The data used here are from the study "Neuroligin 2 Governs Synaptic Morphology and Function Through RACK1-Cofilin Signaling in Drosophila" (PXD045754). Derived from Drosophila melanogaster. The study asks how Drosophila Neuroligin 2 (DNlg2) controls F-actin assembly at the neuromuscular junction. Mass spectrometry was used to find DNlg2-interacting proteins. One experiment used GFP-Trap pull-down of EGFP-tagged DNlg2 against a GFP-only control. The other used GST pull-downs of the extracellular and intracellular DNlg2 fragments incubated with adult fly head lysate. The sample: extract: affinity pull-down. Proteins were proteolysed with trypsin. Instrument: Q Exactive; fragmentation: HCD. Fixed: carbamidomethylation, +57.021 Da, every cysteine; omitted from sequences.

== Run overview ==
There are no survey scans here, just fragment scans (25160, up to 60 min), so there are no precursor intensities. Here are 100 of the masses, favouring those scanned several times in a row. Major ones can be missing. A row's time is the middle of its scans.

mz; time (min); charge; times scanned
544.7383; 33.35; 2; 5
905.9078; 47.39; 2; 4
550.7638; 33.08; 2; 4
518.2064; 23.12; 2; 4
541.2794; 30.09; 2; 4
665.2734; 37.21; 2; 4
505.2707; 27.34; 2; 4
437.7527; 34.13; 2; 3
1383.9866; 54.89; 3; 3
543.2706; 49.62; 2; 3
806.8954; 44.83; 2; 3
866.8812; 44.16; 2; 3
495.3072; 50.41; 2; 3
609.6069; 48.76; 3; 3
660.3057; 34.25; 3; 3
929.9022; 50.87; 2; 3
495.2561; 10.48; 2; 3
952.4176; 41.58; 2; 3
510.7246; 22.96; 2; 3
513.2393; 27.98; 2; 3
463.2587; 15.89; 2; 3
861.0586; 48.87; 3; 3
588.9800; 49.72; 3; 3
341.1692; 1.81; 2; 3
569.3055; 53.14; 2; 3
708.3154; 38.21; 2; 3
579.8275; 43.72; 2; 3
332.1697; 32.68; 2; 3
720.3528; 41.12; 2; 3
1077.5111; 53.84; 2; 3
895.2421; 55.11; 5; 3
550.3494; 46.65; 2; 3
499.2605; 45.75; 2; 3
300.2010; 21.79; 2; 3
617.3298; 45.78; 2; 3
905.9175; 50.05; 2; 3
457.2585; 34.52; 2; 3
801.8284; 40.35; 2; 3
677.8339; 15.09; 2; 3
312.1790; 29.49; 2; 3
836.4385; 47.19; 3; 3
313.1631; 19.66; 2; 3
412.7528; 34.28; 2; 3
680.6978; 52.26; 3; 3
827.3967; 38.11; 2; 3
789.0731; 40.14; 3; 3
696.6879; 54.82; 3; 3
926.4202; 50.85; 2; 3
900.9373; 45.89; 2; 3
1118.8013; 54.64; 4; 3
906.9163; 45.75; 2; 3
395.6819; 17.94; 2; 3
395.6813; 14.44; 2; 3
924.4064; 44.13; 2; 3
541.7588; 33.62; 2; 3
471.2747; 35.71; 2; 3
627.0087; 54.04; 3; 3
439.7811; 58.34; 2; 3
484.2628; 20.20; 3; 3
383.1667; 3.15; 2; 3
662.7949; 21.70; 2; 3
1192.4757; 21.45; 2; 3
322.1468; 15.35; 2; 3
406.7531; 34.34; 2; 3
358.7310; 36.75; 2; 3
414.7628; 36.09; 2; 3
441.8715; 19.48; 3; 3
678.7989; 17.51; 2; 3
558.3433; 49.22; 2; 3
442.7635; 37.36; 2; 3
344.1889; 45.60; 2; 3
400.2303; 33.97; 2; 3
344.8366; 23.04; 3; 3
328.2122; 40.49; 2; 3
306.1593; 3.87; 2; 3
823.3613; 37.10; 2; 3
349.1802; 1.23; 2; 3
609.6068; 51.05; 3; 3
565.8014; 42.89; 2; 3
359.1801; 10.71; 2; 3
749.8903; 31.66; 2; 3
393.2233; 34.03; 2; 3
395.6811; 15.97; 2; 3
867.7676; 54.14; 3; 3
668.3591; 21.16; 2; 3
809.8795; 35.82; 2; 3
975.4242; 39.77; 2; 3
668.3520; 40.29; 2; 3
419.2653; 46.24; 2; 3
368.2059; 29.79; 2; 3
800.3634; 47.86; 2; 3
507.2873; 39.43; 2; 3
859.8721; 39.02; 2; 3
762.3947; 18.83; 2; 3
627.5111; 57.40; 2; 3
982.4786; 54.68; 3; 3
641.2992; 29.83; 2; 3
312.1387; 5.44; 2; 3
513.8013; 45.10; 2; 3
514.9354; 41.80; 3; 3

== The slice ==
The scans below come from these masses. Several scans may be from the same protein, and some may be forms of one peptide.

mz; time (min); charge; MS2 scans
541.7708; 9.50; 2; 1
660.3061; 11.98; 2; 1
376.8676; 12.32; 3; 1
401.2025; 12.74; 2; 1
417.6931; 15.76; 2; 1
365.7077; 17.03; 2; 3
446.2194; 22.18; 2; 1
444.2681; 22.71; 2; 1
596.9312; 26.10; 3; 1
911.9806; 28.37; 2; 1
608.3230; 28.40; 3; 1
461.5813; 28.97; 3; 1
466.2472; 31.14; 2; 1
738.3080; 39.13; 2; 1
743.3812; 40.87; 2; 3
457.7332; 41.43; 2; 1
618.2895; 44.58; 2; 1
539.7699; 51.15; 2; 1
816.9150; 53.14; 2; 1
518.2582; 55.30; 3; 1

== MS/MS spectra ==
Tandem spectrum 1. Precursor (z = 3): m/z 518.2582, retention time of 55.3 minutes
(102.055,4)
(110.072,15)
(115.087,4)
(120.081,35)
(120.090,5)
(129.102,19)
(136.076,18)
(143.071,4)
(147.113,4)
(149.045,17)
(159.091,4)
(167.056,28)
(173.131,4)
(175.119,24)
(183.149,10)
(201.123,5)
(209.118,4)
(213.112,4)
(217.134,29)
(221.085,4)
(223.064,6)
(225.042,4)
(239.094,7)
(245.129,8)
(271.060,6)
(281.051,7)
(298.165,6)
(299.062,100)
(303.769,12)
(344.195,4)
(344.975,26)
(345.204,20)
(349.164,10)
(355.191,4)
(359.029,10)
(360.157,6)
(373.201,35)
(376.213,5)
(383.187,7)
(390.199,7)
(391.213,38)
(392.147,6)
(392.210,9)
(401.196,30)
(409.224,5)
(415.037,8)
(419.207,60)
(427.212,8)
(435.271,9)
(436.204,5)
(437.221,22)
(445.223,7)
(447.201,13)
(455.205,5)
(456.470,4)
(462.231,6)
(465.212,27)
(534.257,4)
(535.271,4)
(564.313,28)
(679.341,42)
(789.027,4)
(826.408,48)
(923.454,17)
Proposed sequence: no reliable match

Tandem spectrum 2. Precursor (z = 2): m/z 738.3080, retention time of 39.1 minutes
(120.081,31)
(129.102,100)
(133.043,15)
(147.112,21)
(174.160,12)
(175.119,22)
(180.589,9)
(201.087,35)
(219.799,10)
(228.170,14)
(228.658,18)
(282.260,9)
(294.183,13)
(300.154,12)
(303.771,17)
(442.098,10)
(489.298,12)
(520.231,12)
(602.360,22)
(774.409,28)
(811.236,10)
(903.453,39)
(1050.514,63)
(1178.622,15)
Proposed sequence: no peptide assigned

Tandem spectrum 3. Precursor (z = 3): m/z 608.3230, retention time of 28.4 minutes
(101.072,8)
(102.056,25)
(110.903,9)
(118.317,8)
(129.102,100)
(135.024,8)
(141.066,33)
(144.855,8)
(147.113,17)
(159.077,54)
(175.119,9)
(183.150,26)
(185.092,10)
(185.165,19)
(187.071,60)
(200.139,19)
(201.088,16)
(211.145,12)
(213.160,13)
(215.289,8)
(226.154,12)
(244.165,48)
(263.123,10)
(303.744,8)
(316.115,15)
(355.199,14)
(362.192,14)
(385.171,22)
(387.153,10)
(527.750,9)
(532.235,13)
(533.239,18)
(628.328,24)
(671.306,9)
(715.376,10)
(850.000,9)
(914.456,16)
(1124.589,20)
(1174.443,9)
Proposed sequence: GEEAIAKPIAQSPSAEPK [99%]
From: Protein bangles and beads (bnb, P29746)
Peak identities: 147.11 is y1 | 244.17 is y2 | 628.33 is y6 | 914.46 is y9 | 1124.59 is y11 | 187.07 is b2 | 316.12 is b3 | 387.15 is b4 | 129.10 is y1-H2O | 226.15 is y2-H2O | 355.20 is y3-H2O | 159.08 is a2 | 385.17 is internal PSAE | 101.07 is Imm-Q | 102.06 is Imm-E

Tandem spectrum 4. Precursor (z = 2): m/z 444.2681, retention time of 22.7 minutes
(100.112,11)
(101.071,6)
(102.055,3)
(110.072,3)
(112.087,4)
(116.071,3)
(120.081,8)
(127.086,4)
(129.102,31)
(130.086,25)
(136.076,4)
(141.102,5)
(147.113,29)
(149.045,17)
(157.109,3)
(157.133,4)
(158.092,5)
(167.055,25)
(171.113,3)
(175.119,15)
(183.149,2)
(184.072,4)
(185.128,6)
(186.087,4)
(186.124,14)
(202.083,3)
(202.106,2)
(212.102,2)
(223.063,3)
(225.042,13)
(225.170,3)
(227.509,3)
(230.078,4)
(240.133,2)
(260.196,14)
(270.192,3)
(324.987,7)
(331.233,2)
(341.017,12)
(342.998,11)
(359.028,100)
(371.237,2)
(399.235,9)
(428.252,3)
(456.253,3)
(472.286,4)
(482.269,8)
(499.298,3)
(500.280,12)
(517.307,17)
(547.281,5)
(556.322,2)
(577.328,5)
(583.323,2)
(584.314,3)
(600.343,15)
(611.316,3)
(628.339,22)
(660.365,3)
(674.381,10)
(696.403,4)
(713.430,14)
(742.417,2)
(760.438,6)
Proposed sequence: RLETQLK [95%]
From: Probable elongation factor 1-delta (eEF1delta, Q9VL18)
Peak identities: 147.11 is y1 | 260.20 is y2 | 270.19 is b2 | 399.24 is b3 | 500.28 is b4 | 628.34 is b5 | 129.10 is y1-H2O | 130.09 is y1-NH3 | 482.27 is b4-H2O | 611.32 is b5-NH3 | 371.24 is a3 | 472.29 is a4 | 600.34 is a5 | 101.07 is Imm-Q | 102.06 is Imm-E | 112.09 is Imm-R-NH3

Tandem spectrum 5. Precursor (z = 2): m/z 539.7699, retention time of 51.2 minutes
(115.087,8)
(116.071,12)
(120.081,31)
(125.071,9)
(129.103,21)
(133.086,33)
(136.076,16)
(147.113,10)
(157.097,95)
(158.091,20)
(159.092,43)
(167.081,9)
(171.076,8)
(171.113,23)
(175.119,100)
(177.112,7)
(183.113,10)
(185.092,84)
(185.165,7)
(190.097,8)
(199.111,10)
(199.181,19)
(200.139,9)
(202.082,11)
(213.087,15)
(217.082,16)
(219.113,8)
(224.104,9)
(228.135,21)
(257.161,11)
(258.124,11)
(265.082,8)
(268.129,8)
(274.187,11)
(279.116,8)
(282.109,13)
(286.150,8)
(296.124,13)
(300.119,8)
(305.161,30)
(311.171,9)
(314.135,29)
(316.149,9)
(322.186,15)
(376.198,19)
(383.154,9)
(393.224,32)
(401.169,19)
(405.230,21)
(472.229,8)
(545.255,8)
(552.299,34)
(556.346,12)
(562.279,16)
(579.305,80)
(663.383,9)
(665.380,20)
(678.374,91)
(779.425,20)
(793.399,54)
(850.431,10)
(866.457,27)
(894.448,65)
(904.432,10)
Proposed sequence: SPTDVWAFR [99%]
From: Odorant-binding protein 99c (Obp99c, A9QJL0)
Peak identities: 175.12 is y1 | 322.19 is y2 | 393.22 is y3 | 579.31 is y4 | 678.37 is y5 | 793.40 is y6 | 894.45 is y7 | 185.09 is b2 | 401.17 is b4 | 158.09 is y1-NH3 | 305.16 is y2-NH3 | 376.20 is y3-NH3 | 562.28 is y4-NH3 | 167.08 is b2-H2O | 268.13 is b3-H2O | 383.15 is b4-H2O | 157.10 is a2 | 217.08 is internal TD | 219.11 is internal AF | 258.12 is internal WA | 296.12 is internal PTD-H2O | 314.14 is internal PTD | 316.15 is internal TDV | 120.08 is Imm-F | 159.09 is Imm-W

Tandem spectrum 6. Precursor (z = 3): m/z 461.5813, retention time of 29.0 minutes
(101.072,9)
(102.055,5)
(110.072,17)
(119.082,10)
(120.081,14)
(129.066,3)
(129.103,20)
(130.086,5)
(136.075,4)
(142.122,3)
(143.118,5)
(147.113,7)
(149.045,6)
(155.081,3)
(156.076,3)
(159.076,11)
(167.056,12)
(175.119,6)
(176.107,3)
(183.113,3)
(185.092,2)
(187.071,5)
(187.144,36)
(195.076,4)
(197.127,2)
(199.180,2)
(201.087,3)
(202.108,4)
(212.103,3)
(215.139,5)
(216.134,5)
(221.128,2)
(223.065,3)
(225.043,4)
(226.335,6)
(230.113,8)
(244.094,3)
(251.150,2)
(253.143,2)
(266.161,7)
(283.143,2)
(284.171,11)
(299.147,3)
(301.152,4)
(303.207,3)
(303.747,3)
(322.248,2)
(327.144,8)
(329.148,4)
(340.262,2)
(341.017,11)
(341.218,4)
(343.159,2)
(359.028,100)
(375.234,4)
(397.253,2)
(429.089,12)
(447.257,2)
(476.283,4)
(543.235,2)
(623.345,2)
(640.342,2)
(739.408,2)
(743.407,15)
Proposed sequence: TLTQAEVNEIHK [99%]
From: Probable phenylalanine--tRNA ligase, mitochondrial (PheRS-m, O16129)
Peak identities: 147.11 is y1 | 284.17 is y2 | 397.25 is y3 | 640.34 is y5 | 739.41 is y6 | 215.14 is b2 | 129.10 is y1-H2O | 130.09 is y1-NH3 | 266.16 is y2-H2O | 197.13 is b2-H2O | 187.14 is a2 | 301.15 is internal TQA | 329.15 is internal QAE | 343.16 is internal EVN | 101.07 is Imm-Q | 102.06 is Imm-E | 110.07 is Imm-H

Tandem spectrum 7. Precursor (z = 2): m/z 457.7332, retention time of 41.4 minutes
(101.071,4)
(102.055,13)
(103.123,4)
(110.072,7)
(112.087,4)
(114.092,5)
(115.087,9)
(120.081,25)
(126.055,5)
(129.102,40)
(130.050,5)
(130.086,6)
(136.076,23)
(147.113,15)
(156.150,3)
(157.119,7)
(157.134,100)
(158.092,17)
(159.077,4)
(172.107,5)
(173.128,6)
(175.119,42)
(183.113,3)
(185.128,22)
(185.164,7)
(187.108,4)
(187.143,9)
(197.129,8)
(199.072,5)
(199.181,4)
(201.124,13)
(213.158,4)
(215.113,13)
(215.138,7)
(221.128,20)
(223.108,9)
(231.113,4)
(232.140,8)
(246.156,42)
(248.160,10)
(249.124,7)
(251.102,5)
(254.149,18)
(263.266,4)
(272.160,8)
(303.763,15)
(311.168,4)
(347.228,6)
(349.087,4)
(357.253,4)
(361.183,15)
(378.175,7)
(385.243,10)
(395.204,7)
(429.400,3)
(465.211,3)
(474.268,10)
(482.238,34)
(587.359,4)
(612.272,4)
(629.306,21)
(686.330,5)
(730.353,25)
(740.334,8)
Proposed sequence: [Gln->pyro-Glu]-QSELLDAR [99%]
From: Dodeca-satellite-binding protein 1, isoform A (Dp1, Q7KN75)
Peak identities: 175.12 is y1 | 246.16 is y2 | 361.18 is y3 | 474.27 is y4 | 199.07 is b2 | 158.09 is y1-NH3 | 101.07 is Imm-Q | 102.06 is Imm-E | 112.09 is Imm-R-NH3

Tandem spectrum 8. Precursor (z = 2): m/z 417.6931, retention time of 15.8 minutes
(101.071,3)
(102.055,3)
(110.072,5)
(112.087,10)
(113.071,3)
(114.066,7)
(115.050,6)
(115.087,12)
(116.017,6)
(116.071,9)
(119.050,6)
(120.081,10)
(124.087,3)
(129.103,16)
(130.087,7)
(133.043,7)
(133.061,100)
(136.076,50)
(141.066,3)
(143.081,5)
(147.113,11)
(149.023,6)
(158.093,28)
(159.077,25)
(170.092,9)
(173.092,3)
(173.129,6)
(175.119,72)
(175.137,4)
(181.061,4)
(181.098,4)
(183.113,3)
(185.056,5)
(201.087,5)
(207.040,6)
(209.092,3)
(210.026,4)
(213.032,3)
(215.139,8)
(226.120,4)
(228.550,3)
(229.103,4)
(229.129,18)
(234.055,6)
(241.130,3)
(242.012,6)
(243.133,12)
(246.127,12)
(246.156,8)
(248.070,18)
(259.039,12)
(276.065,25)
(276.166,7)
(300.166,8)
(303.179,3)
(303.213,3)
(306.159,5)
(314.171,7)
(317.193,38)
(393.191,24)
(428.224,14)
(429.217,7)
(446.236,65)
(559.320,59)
Proposed sequence: DCIEAAR [99%]
From: Dodeca-satellite-binding protein 1, isoform A (Dp1, Q7KN75)
Peak identities: 175.12 is y1 | 246.16 is y2 | 317.19 is y3 | 446.24 is y4 | 559.32 is y5 | 276.07 is b2 | 158.09 is y1-NH3 | 229.13 is y2-NH3 | 300.17 is y3-NH3 | 428.22 is y4-H2O | 248.07 is a2 | 115.09 is internal AA-CO | 143.08 is internal AA | 173.09 is internal EA-CO | 201.09 is internal EA | 215.14 is internal IE-CO | 243.13 is internal IE | 314.17 is internal IEA | 102.06 is Imm-E | 112.09 is Imm-R-NH3 | 133.04 is Imm-C(cam)

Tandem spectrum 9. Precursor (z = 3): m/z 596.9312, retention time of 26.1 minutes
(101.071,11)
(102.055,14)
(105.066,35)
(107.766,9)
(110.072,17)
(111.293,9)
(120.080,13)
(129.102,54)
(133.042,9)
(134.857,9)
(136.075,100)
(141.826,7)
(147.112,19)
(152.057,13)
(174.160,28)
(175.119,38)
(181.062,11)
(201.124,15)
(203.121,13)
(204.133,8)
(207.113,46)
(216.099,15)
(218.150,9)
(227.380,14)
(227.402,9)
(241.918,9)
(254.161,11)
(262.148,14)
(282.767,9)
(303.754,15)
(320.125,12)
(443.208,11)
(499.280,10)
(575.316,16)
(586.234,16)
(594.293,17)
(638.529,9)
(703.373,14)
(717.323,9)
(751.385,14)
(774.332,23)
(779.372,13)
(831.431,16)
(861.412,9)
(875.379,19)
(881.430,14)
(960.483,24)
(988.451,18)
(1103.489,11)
Proposed sequence: SQPGCGVDLTGSCAHSR [95%]
From: RE23868p (Dmel\CG6295, Q9VB93)
Peak identities: 175.12 is y1 | 262.15 is y2 | 717.32 is y6 | 774.33 is y7 | 875.38 is y8 | 988.45 is y9 | 1103.49 is y10 | 216.10 is b2 | 101.07 is Imm-Q | 110.07 is Imm-H | 133.04 is Imm-C(cam)

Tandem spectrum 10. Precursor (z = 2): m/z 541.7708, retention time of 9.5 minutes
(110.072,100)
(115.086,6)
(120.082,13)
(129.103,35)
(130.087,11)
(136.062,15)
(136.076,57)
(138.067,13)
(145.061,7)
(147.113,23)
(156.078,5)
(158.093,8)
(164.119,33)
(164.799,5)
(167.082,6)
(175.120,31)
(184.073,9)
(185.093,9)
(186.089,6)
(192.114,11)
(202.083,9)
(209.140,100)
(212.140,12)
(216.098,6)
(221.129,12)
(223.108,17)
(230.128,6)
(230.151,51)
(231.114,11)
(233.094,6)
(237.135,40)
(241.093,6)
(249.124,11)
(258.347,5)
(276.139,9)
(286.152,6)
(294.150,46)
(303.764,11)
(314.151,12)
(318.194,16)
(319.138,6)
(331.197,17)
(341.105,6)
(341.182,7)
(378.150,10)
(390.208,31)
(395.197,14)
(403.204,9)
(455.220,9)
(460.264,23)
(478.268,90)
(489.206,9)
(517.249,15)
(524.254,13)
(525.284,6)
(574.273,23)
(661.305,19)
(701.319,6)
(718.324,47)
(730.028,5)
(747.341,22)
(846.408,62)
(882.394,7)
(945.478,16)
Proposed sequence: HVVGQGDSQR [99%]
From: CG13422 protein (CG13422, A0ZX43)
Peak identities: 175.12 is y1 | 390.21 is y3 | 747.34 is y7 | 846.41 is y8 | 945.48 is y9 | 237.14 is b2 | 158.09 is y1-NH3 | 286.15 is y2-NH3 | 318.19 is b3-H2O | 209.14 is a2 | 110.07 is Imm-H

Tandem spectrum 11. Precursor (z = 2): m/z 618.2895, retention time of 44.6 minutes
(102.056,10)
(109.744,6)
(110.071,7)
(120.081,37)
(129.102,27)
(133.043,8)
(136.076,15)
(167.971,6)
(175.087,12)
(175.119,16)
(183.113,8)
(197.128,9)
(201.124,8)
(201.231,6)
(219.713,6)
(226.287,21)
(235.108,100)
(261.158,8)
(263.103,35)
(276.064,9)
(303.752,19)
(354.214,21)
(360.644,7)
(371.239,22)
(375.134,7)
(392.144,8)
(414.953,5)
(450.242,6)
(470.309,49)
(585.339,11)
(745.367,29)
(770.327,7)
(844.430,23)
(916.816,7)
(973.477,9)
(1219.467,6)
Proposed sequence: DFEVCDVPVR [99%]
From: Coatomer subunit beta' (beta'COP, O62621)
Peak identities: 175.12 is y1 | 371.24 is y3 | 470.31 is y4 | 585.34 is y5 | 745.37 is y6 | 844.43 is y7 | 973.48 is y8 | 263.10 is b2 | 392.14 is b3 | 354.21 is y3-NH3 | 235.11 is a2 | 197.13 is internal VP | 276.06 is internal CD | 375.13 is internal VCD | 102.06 is Imm-E | 120.08 is Imm-F | 133.04 is Imm-C(cam)

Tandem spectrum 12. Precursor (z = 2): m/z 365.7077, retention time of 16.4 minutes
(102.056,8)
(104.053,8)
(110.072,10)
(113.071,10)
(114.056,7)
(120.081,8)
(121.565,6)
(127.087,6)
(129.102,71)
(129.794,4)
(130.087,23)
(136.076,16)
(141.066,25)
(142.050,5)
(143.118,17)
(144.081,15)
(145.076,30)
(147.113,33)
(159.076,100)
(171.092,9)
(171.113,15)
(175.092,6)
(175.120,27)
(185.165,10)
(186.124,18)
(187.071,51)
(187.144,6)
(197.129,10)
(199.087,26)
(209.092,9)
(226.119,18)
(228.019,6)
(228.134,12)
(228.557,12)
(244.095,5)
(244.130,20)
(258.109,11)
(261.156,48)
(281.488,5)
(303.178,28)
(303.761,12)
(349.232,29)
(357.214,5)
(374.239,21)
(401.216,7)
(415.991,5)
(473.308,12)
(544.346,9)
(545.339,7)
Proposed sequence: DAAVLNK [99%]
From: Isoform 1 of Troponin I (wupA, P36188-2) (or a close relative)
Peak identities: 147.11 is y1 | 261.16 is y2 | 374.24 is y3 | 473.31 is y4 | 544.35 is y5 | 187.07 is b2 | 258.11 is b3 | 129.10 is y1-H2O | 130.09 is y1-NH3 | 244.13 is y2-NH3 | 357.21 is y3-NH3 | 159.08 is a2

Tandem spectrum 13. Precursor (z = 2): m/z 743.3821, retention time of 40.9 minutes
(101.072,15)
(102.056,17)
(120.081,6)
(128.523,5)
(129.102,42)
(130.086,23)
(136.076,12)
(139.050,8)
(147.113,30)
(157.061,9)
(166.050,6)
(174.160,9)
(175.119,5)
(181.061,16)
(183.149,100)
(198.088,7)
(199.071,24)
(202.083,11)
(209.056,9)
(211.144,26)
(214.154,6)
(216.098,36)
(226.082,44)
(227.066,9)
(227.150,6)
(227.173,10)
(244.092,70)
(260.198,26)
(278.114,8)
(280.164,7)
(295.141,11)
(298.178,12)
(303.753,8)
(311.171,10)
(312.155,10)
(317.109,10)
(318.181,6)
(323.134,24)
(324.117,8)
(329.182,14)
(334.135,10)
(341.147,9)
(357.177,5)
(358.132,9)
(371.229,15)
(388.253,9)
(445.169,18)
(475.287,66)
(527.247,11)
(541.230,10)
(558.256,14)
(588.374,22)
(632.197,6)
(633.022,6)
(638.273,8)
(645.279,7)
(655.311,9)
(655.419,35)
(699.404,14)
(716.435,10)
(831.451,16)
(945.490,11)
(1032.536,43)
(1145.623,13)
Proposed sequence: ENPLSNDQISQLK [99%]
From: Odorant-binding protein 99c (Obp99c, A9QJL0)
Peak identities: 147.11 is y1 | 260.20 is y2 | 388.25 is y3 | 475.29 is y4 | 588.37 is y5 | 716.44 is y6 | 831.45 is y7 | 945.49 is y8 | 1032.54 is y9 | 1145.62 is y10 | 244.09 is b2 | 341.15 is b3 | 655.31 is b6 | 129.10 is y1-H2O | 130.09 is y1-NH3 | 371.23 is y3-NH3 | 699.40 is y6-NH3 | 226.08 is b2-H2O | 227.07 is b2-NH3 | 323.13 is b3-H2O | 324.12 is b3-NH3 | 638.27 is b6-NH3 | 102.06 is a1 | 216.10 is a2 | 183.15 is internal PL-CO | 202.08 is internal SN | 211.14 is internal PL | 280.16 is internal PLS-H2O | 298.18 is internal PLS | 311.17 is internal QIS-H2O | 317.11 is internal SND | 329.18 is internal QIS | 357.18 is internal DQI | 445.17 is internal SNDQ | 527.25 is internal PLSND | 101.07 is Imm-Q

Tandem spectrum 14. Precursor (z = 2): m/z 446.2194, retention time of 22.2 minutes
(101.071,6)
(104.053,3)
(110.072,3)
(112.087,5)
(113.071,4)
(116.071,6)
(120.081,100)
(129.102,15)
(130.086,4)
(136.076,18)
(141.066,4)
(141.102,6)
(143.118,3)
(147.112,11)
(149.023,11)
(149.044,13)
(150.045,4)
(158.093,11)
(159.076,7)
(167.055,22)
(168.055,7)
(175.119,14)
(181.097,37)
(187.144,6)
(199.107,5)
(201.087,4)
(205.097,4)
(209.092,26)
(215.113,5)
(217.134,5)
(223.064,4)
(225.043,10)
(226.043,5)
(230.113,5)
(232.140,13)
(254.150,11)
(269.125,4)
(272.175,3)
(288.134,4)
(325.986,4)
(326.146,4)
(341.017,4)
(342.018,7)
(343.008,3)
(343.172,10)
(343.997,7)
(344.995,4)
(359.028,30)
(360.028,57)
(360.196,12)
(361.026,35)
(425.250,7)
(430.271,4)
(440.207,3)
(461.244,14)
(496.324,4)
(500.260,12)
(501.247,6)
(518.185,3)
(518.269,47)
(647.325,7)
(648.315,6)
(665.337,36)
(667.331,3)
Proposed sequence: EPFGTQGR [99%]
From: Glucose-6-phosphate 1-dehydrogenase (G6pd, P12646)
Peak identities: 175.12 is y1 | 232.14 is y2 | 360.20 is y3 | 461.24 is y4 | 518.27 is y5 | 665.34 is y6 | 158.09 is y1-NH3 | 215.11 is y2-NH3 | 343.17 is y3-NH3 | 500.26 is y5-H2O | 501.25 is y5-NH3 | 647.33 is y6-H2O | 648.32 is y6-NH3 | 209.09 is b2-H2O | 199.11 is a2 | 141.07 is internal GT-H2O | 159.08 is internal GT | 205.10 is internal FG | 230.11 is internal TQ | 101.07 is Imm-Q | 112.09 is Imm-R-NH3 | 120.08 is Imm-F

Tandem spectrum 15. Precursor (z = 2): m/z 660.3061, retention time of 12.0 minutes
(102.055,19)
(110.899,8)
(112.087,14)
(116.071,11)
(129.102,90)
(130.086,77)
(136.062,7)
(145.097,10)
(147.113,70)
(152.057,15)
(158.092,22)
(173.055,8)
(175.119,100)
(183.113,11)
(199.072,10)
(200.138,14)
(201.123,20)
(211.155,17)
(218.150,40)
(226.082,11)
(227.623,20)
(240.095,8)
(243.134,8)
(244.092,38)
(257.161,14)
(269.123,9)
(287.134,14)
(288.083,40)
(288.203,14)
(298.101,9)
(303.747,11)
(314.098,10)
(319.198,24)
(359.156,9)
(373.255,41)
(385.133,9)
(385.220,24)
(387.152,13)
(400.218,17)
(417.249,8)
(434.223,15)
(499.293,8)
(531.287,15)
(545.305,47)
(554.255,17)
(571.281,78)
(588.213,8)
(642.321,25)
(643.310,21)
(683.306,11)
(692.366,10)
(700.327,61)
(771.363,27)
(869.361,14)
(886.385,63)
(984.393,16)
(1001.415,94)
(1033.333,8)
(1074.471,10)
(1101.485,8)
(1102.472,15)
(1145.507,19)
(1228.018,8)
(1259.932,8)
Proposed sequence: RVEADEADDTAK [99%]
From: Heat shock protein 83 (Gp93, Q9VAY2)
Peak identities: 147.11 is y1 | 218.15 is y2 | 319.20 is y3 | 434.22 is y4 | 385.22 is b3 | 571.28 is b5 | 700.33 is b6 | 771.36 is b7 | 886.39 is b8 | 1001.42 is b9 | 1102.47 is b10 | 129.10 is y1-H2O | 130.09 is y1-NH3 | 200.14 is y2-H2O | 201.12 is y2-NH3 | 1145.51 is y11-H2O | 554.26 is b5-NH3 | 683.31 is b6-NH3 | 869.36 is b8-NH3 | 984.39 is b9-NH3 | 1074.47 is a10 | 387.15 is internal ADEA | 102.06 is Imm-E | 112.09 is Imm-R-NH3

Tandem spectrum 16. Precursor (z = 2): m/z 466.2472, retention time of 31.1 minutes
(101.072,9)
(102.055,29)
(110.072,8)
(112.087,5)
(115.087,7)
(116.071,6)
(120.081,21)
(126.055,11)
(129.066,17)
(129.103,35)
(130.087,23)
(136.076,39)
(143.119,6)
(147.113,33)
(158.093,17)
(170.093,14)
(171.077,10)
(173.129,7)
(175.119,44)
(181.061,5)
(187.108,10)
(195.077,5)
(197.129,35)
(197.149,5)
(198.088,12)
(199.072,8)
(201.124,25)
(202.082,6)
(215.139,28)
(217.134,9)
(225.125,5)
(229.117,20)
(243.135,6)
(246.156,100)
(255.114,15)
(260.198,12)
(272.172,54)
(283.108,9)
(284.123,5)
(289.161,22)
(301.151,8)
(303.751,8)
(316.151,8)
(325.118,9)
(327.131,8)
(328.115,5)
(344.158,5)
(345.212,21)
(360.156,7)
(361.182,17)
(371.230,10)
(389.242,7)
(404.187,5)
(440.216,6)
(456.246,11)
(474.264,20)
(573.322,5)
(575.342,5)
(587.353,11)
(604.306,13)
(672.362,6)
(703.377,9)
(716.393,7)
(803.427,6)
Compared with scan 7, this peptide measures about 17.03 Da heavier. Recurring here: that scan's y1, y2, y3 and y4.
Proposed sequence: QSELLDAR [99%]
From: Dodeca-satellite-binding protein 1, isoform A (Dp1, Q7KN75)
Peak identities: 175.12 is y1 | 246.16 is y2 | 361.18 is y3 | 474.26 is y4 | 587.35 is y5 | 716.39 is y6 | 803.43 is y7 | 158.09 is y1-NH3 | 344.16 is y3-NH3 | 198.09 is b2-H2O | 199.07 is b2-NH3 | 327.13 is b3-H2O | 328.12 is b3-NH3 | 440.22 is b4-H2O | 101.07 is a1 | 102.06 is Imm-E | 112.09 is Imm-R-NH3

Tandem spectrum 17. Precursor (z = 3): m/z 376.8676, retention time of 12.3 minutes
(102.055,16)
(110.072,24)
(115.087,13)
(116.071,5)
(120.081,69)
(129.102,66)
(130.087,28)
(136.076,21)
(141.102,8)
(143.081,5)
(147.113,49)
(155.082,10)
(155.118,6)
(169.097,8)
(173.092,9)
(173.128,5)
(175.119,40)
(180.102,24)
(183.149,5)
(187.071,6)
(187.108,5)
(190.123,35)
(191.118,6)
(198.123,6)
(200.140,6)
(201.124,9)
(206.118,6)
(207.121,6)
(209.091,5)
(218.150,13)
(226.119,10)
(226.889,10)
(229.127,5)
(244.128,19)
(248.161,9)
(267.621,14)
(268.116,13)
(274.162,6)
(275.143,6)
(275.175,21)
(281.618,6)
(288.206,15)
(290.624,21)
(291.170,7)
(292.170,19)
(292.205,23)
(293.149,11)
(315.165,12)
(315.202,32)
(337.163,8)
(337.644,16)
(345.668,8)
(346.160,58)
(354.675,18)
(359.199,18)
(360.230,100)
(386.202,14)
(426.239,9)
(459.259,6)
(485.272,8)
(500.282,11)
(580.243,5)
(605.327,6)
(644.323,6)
Proposed sequence: KDAAVAEEPAK [99%]
From: Protein bangles and beads (bnb, P29746)
Peak identities: 147.11 is y1 | 218.15 is y2 | 315.20 is y3 | 644.32 is y6 | 244.13 is b2 | 315.17 is b3 | 386.20 is b4 | 485.27 is b5 | 129.10 is y1-H2O | 130.09 is y1-NH3 | 200.14 is y2-H2O | 201.12 is y2-NH3 | 426.24 is y4-H2O | 226.12 is b2-H2O | 102.06 is Imm-E

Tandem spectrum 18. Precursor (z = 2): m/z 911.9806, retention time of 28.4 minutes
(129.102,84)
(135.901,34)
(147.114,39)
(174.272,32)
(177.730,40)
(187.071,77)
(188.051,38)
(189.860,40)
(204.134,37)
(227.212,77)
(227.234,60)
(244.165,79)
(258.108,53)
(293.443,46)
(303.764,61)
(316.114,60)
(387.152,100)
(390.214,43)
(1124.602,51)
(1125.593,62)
The same neutral mass as scan 3, in a different charge state and at about the same time. Shared peaks include scan 3's b2, b3, b4, y1, y2 and y11.
Proposed sequence: GEEAIAKPIAQSPSAEPK [90%]
From: Protein bangles and beads (bnb, P29746)
Peak identities: 147.11 is y1 | 244.17 is y2 | 1124.60 is y11 | 187.07 is b2 | 316.11 is b3 | 387.15 is b4 | 129.10 is y1-H2O

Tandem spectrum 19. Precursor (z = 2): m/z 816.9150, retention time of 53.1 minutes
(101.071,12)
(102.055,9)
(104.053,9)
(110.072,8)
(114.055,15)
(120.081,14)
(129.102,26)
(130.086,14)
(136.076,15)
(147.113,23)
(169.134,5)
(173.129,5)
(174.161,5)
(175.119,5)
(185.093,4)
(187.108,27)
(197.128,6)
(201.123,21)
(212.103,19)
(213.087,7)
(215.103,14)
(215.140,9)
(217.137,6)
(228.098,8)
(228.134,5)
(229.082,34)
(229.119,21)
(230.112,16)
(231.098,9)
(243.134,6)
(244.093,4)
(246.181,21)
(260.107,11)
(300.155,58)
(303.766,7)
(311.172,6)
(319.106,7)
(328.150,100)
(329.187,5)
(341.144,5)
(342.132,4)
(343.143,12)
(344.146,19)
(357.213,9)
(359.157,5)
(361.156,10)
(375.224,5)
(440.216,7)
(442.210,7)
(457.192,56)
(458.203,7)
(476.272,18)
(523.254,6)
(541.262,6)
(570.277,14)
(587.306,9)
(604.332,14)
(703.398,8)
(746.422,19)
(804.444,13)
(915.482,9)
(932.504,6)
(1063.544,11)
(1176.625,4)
Proposed sequence: [Acetyl]-ADVEIMQTVQTEVK [99%]
From: FI02842p (Lmpt, Q9VVB7)
Peak identities: 147.11 is y1 | 246.18 is y2 | 375.22 is y3 | 476.27 is y4 | 604.33 is y5 | 703.40 is y6 | 804.44 is y7 | 932.50 is y8 | 1063.54 is y9 | 1176.63 is y10 | 114.06 is b1 | 229.08 is b2 | 328.15 is b3 | 457.19 is b4 | 570.28 is b5 | 129.10 is y1-H2O | 130.09 is y1-NH3 | 357.21 is y3-H2O | 587.31 is y5-NH3 | 915.48 is y8-NH3 | 300.16 is a3 | 173.13 is internal TV-CO | 187.11 is internal DV-CO | 201.12 is internal TV | 212.10 is internal QT-H2O | 213.09 is internal TE-H2O | 215.10 is internal DV | 215.14 is internal EI-CO | 228.13 is internal VQ | 229.12 is internal VE | 230.11 is internal QT | 231.10 is internal TE | 243.13 is internal EI | 260.11 is internal MQ | 341.14 is internal QTE-H2O | 343.14 is internal MQT-H2O | 344.15 is internal DVE | 359.16 is internal QTE | 361.16 is internal MQT | 101.07 is Imm-Q | 102.06 is Imm-E | 104.05 is Imm-M

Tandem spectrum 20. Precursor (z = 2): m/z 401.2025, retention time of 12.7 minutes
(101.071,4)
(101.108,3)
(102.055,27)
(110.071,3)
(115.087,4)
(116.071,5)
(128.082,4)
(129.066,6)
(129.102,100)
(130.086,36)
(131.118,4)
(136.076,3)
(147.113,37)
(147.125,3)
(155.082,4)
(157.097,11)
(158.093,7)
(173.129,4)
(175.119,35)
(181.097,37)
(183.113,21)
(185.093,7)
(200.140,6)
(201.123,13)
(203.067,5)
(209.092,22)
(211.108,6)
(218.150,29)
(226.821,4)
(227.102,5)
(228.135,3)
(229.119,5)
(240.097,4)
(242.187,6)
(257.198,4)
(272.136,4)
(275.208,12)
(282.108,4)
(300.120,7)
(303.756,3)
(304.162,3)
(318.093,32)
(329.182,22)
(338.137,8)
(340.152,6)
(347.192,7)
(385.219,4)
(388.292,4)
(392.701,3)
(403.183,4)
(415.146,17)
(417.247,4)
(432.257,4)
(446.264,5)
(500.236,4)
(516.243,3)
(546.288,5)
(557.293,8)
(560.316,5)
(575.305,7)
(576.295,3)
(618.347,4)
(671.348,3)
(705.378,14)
Proposed sequence: EPEVEAK [99%]
From: Probable elongation factor 1-delta (eEF1delta, Q9VL18)
Peak identities: 147.11 is y1 | 218.15 is y2 | 347.19 is y3 | 446.26 is y4 | 575.31 is y5 | 227.10 is b2 | 129.10 is y1-H2O | 130.09 is y1-NH3 | 200.14 is y2-H2O | 201.12 is y2-NH3 | 329.18 is y3-H2O | 557.29 is y5-H2O | 209.09 is b2-H2O | 338.14 is b3-H2O | 102.06 is a1 | 101.11 is Imm-K

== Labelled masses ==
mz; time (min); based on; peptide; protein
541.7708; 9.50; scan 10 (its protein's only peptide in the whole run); HVVGQGDSQR; CG13422 protein (A0ZX43) (rests on one peptide)
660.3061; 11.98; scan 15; RVEADEADDTAK; Gp93
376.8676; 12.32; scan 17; KDAAVAEEPAK; bnb
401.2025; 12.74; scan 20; EPEVEAK; eEF1delta
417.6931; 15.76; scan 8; DCIEAAR; Dp1
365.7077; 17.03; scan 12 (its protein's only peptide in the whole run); DAAVLNK; wupA (or a close relative) (rests on one peptide)
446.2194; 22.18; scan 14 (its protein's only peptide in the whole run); EPFGTQGR; G6pd (rests on one peptide)
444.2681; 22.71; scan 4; RLETQLK; eEF1delta
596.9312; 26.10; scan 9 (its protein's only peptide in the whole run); SQPGCGVDLTGSCAHSR; RE23868p (Q9VB93) (rests on one peptide)
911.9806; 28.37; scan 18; GEEAIAKPIAQSPSAEPK; bnb
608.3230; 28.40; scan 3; GEEAIAKPIAQSPSAEPK; bnb
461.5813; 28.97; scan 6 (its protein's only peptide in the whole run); TLTQAEVNEIHK; PheRS-m (rests on one peptide)
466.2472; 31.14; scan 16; QSELLDAR; Dp1
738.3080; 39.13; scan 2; unknown; -
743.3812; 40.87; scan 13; ENPLSNDQISQLK; Obp99c
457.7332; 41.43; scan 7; [Gln->pyro-Glu]-QSELLDAR; Dp1
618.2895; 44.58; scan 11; DFEVCDVPVR; beta'COP
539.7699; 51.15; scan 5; SPTDVWAFR; Obp99c
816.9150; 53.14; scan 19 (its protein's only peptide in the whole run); [Acetyl]-ADVEIMQTVQTEVK; Lmpt (rests on one peptide)
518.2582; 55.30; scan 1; unknown; -

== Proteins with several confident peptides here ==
- Scans 3, 17 and 18: 2 peptides of Protein bangles and beads (bnb, P29746). These scans cover residues 230-240 and 393-410 of its 442 residues.
- Scans 4 and 20: 2 peptides of Probable elongation factor 1-delta (eEF1delta, Q9VL18). These scans cover residues 101-107 and 115-121 of its 256 residues.
- Scans 5 and 13: 2 peptides of Odorant-binding protein 99c (Obp99c, A9QJL0). These scans cover residues 38-50 and 113-121 of its 151 residues.
- Scans 7, 8 and 16: 2 peptides of Dodeca-satellite-binding protein 1, isoform A (Dp1, Q7KN75). These scans cover residues 151-158 and 869-875 of its 1301 residues.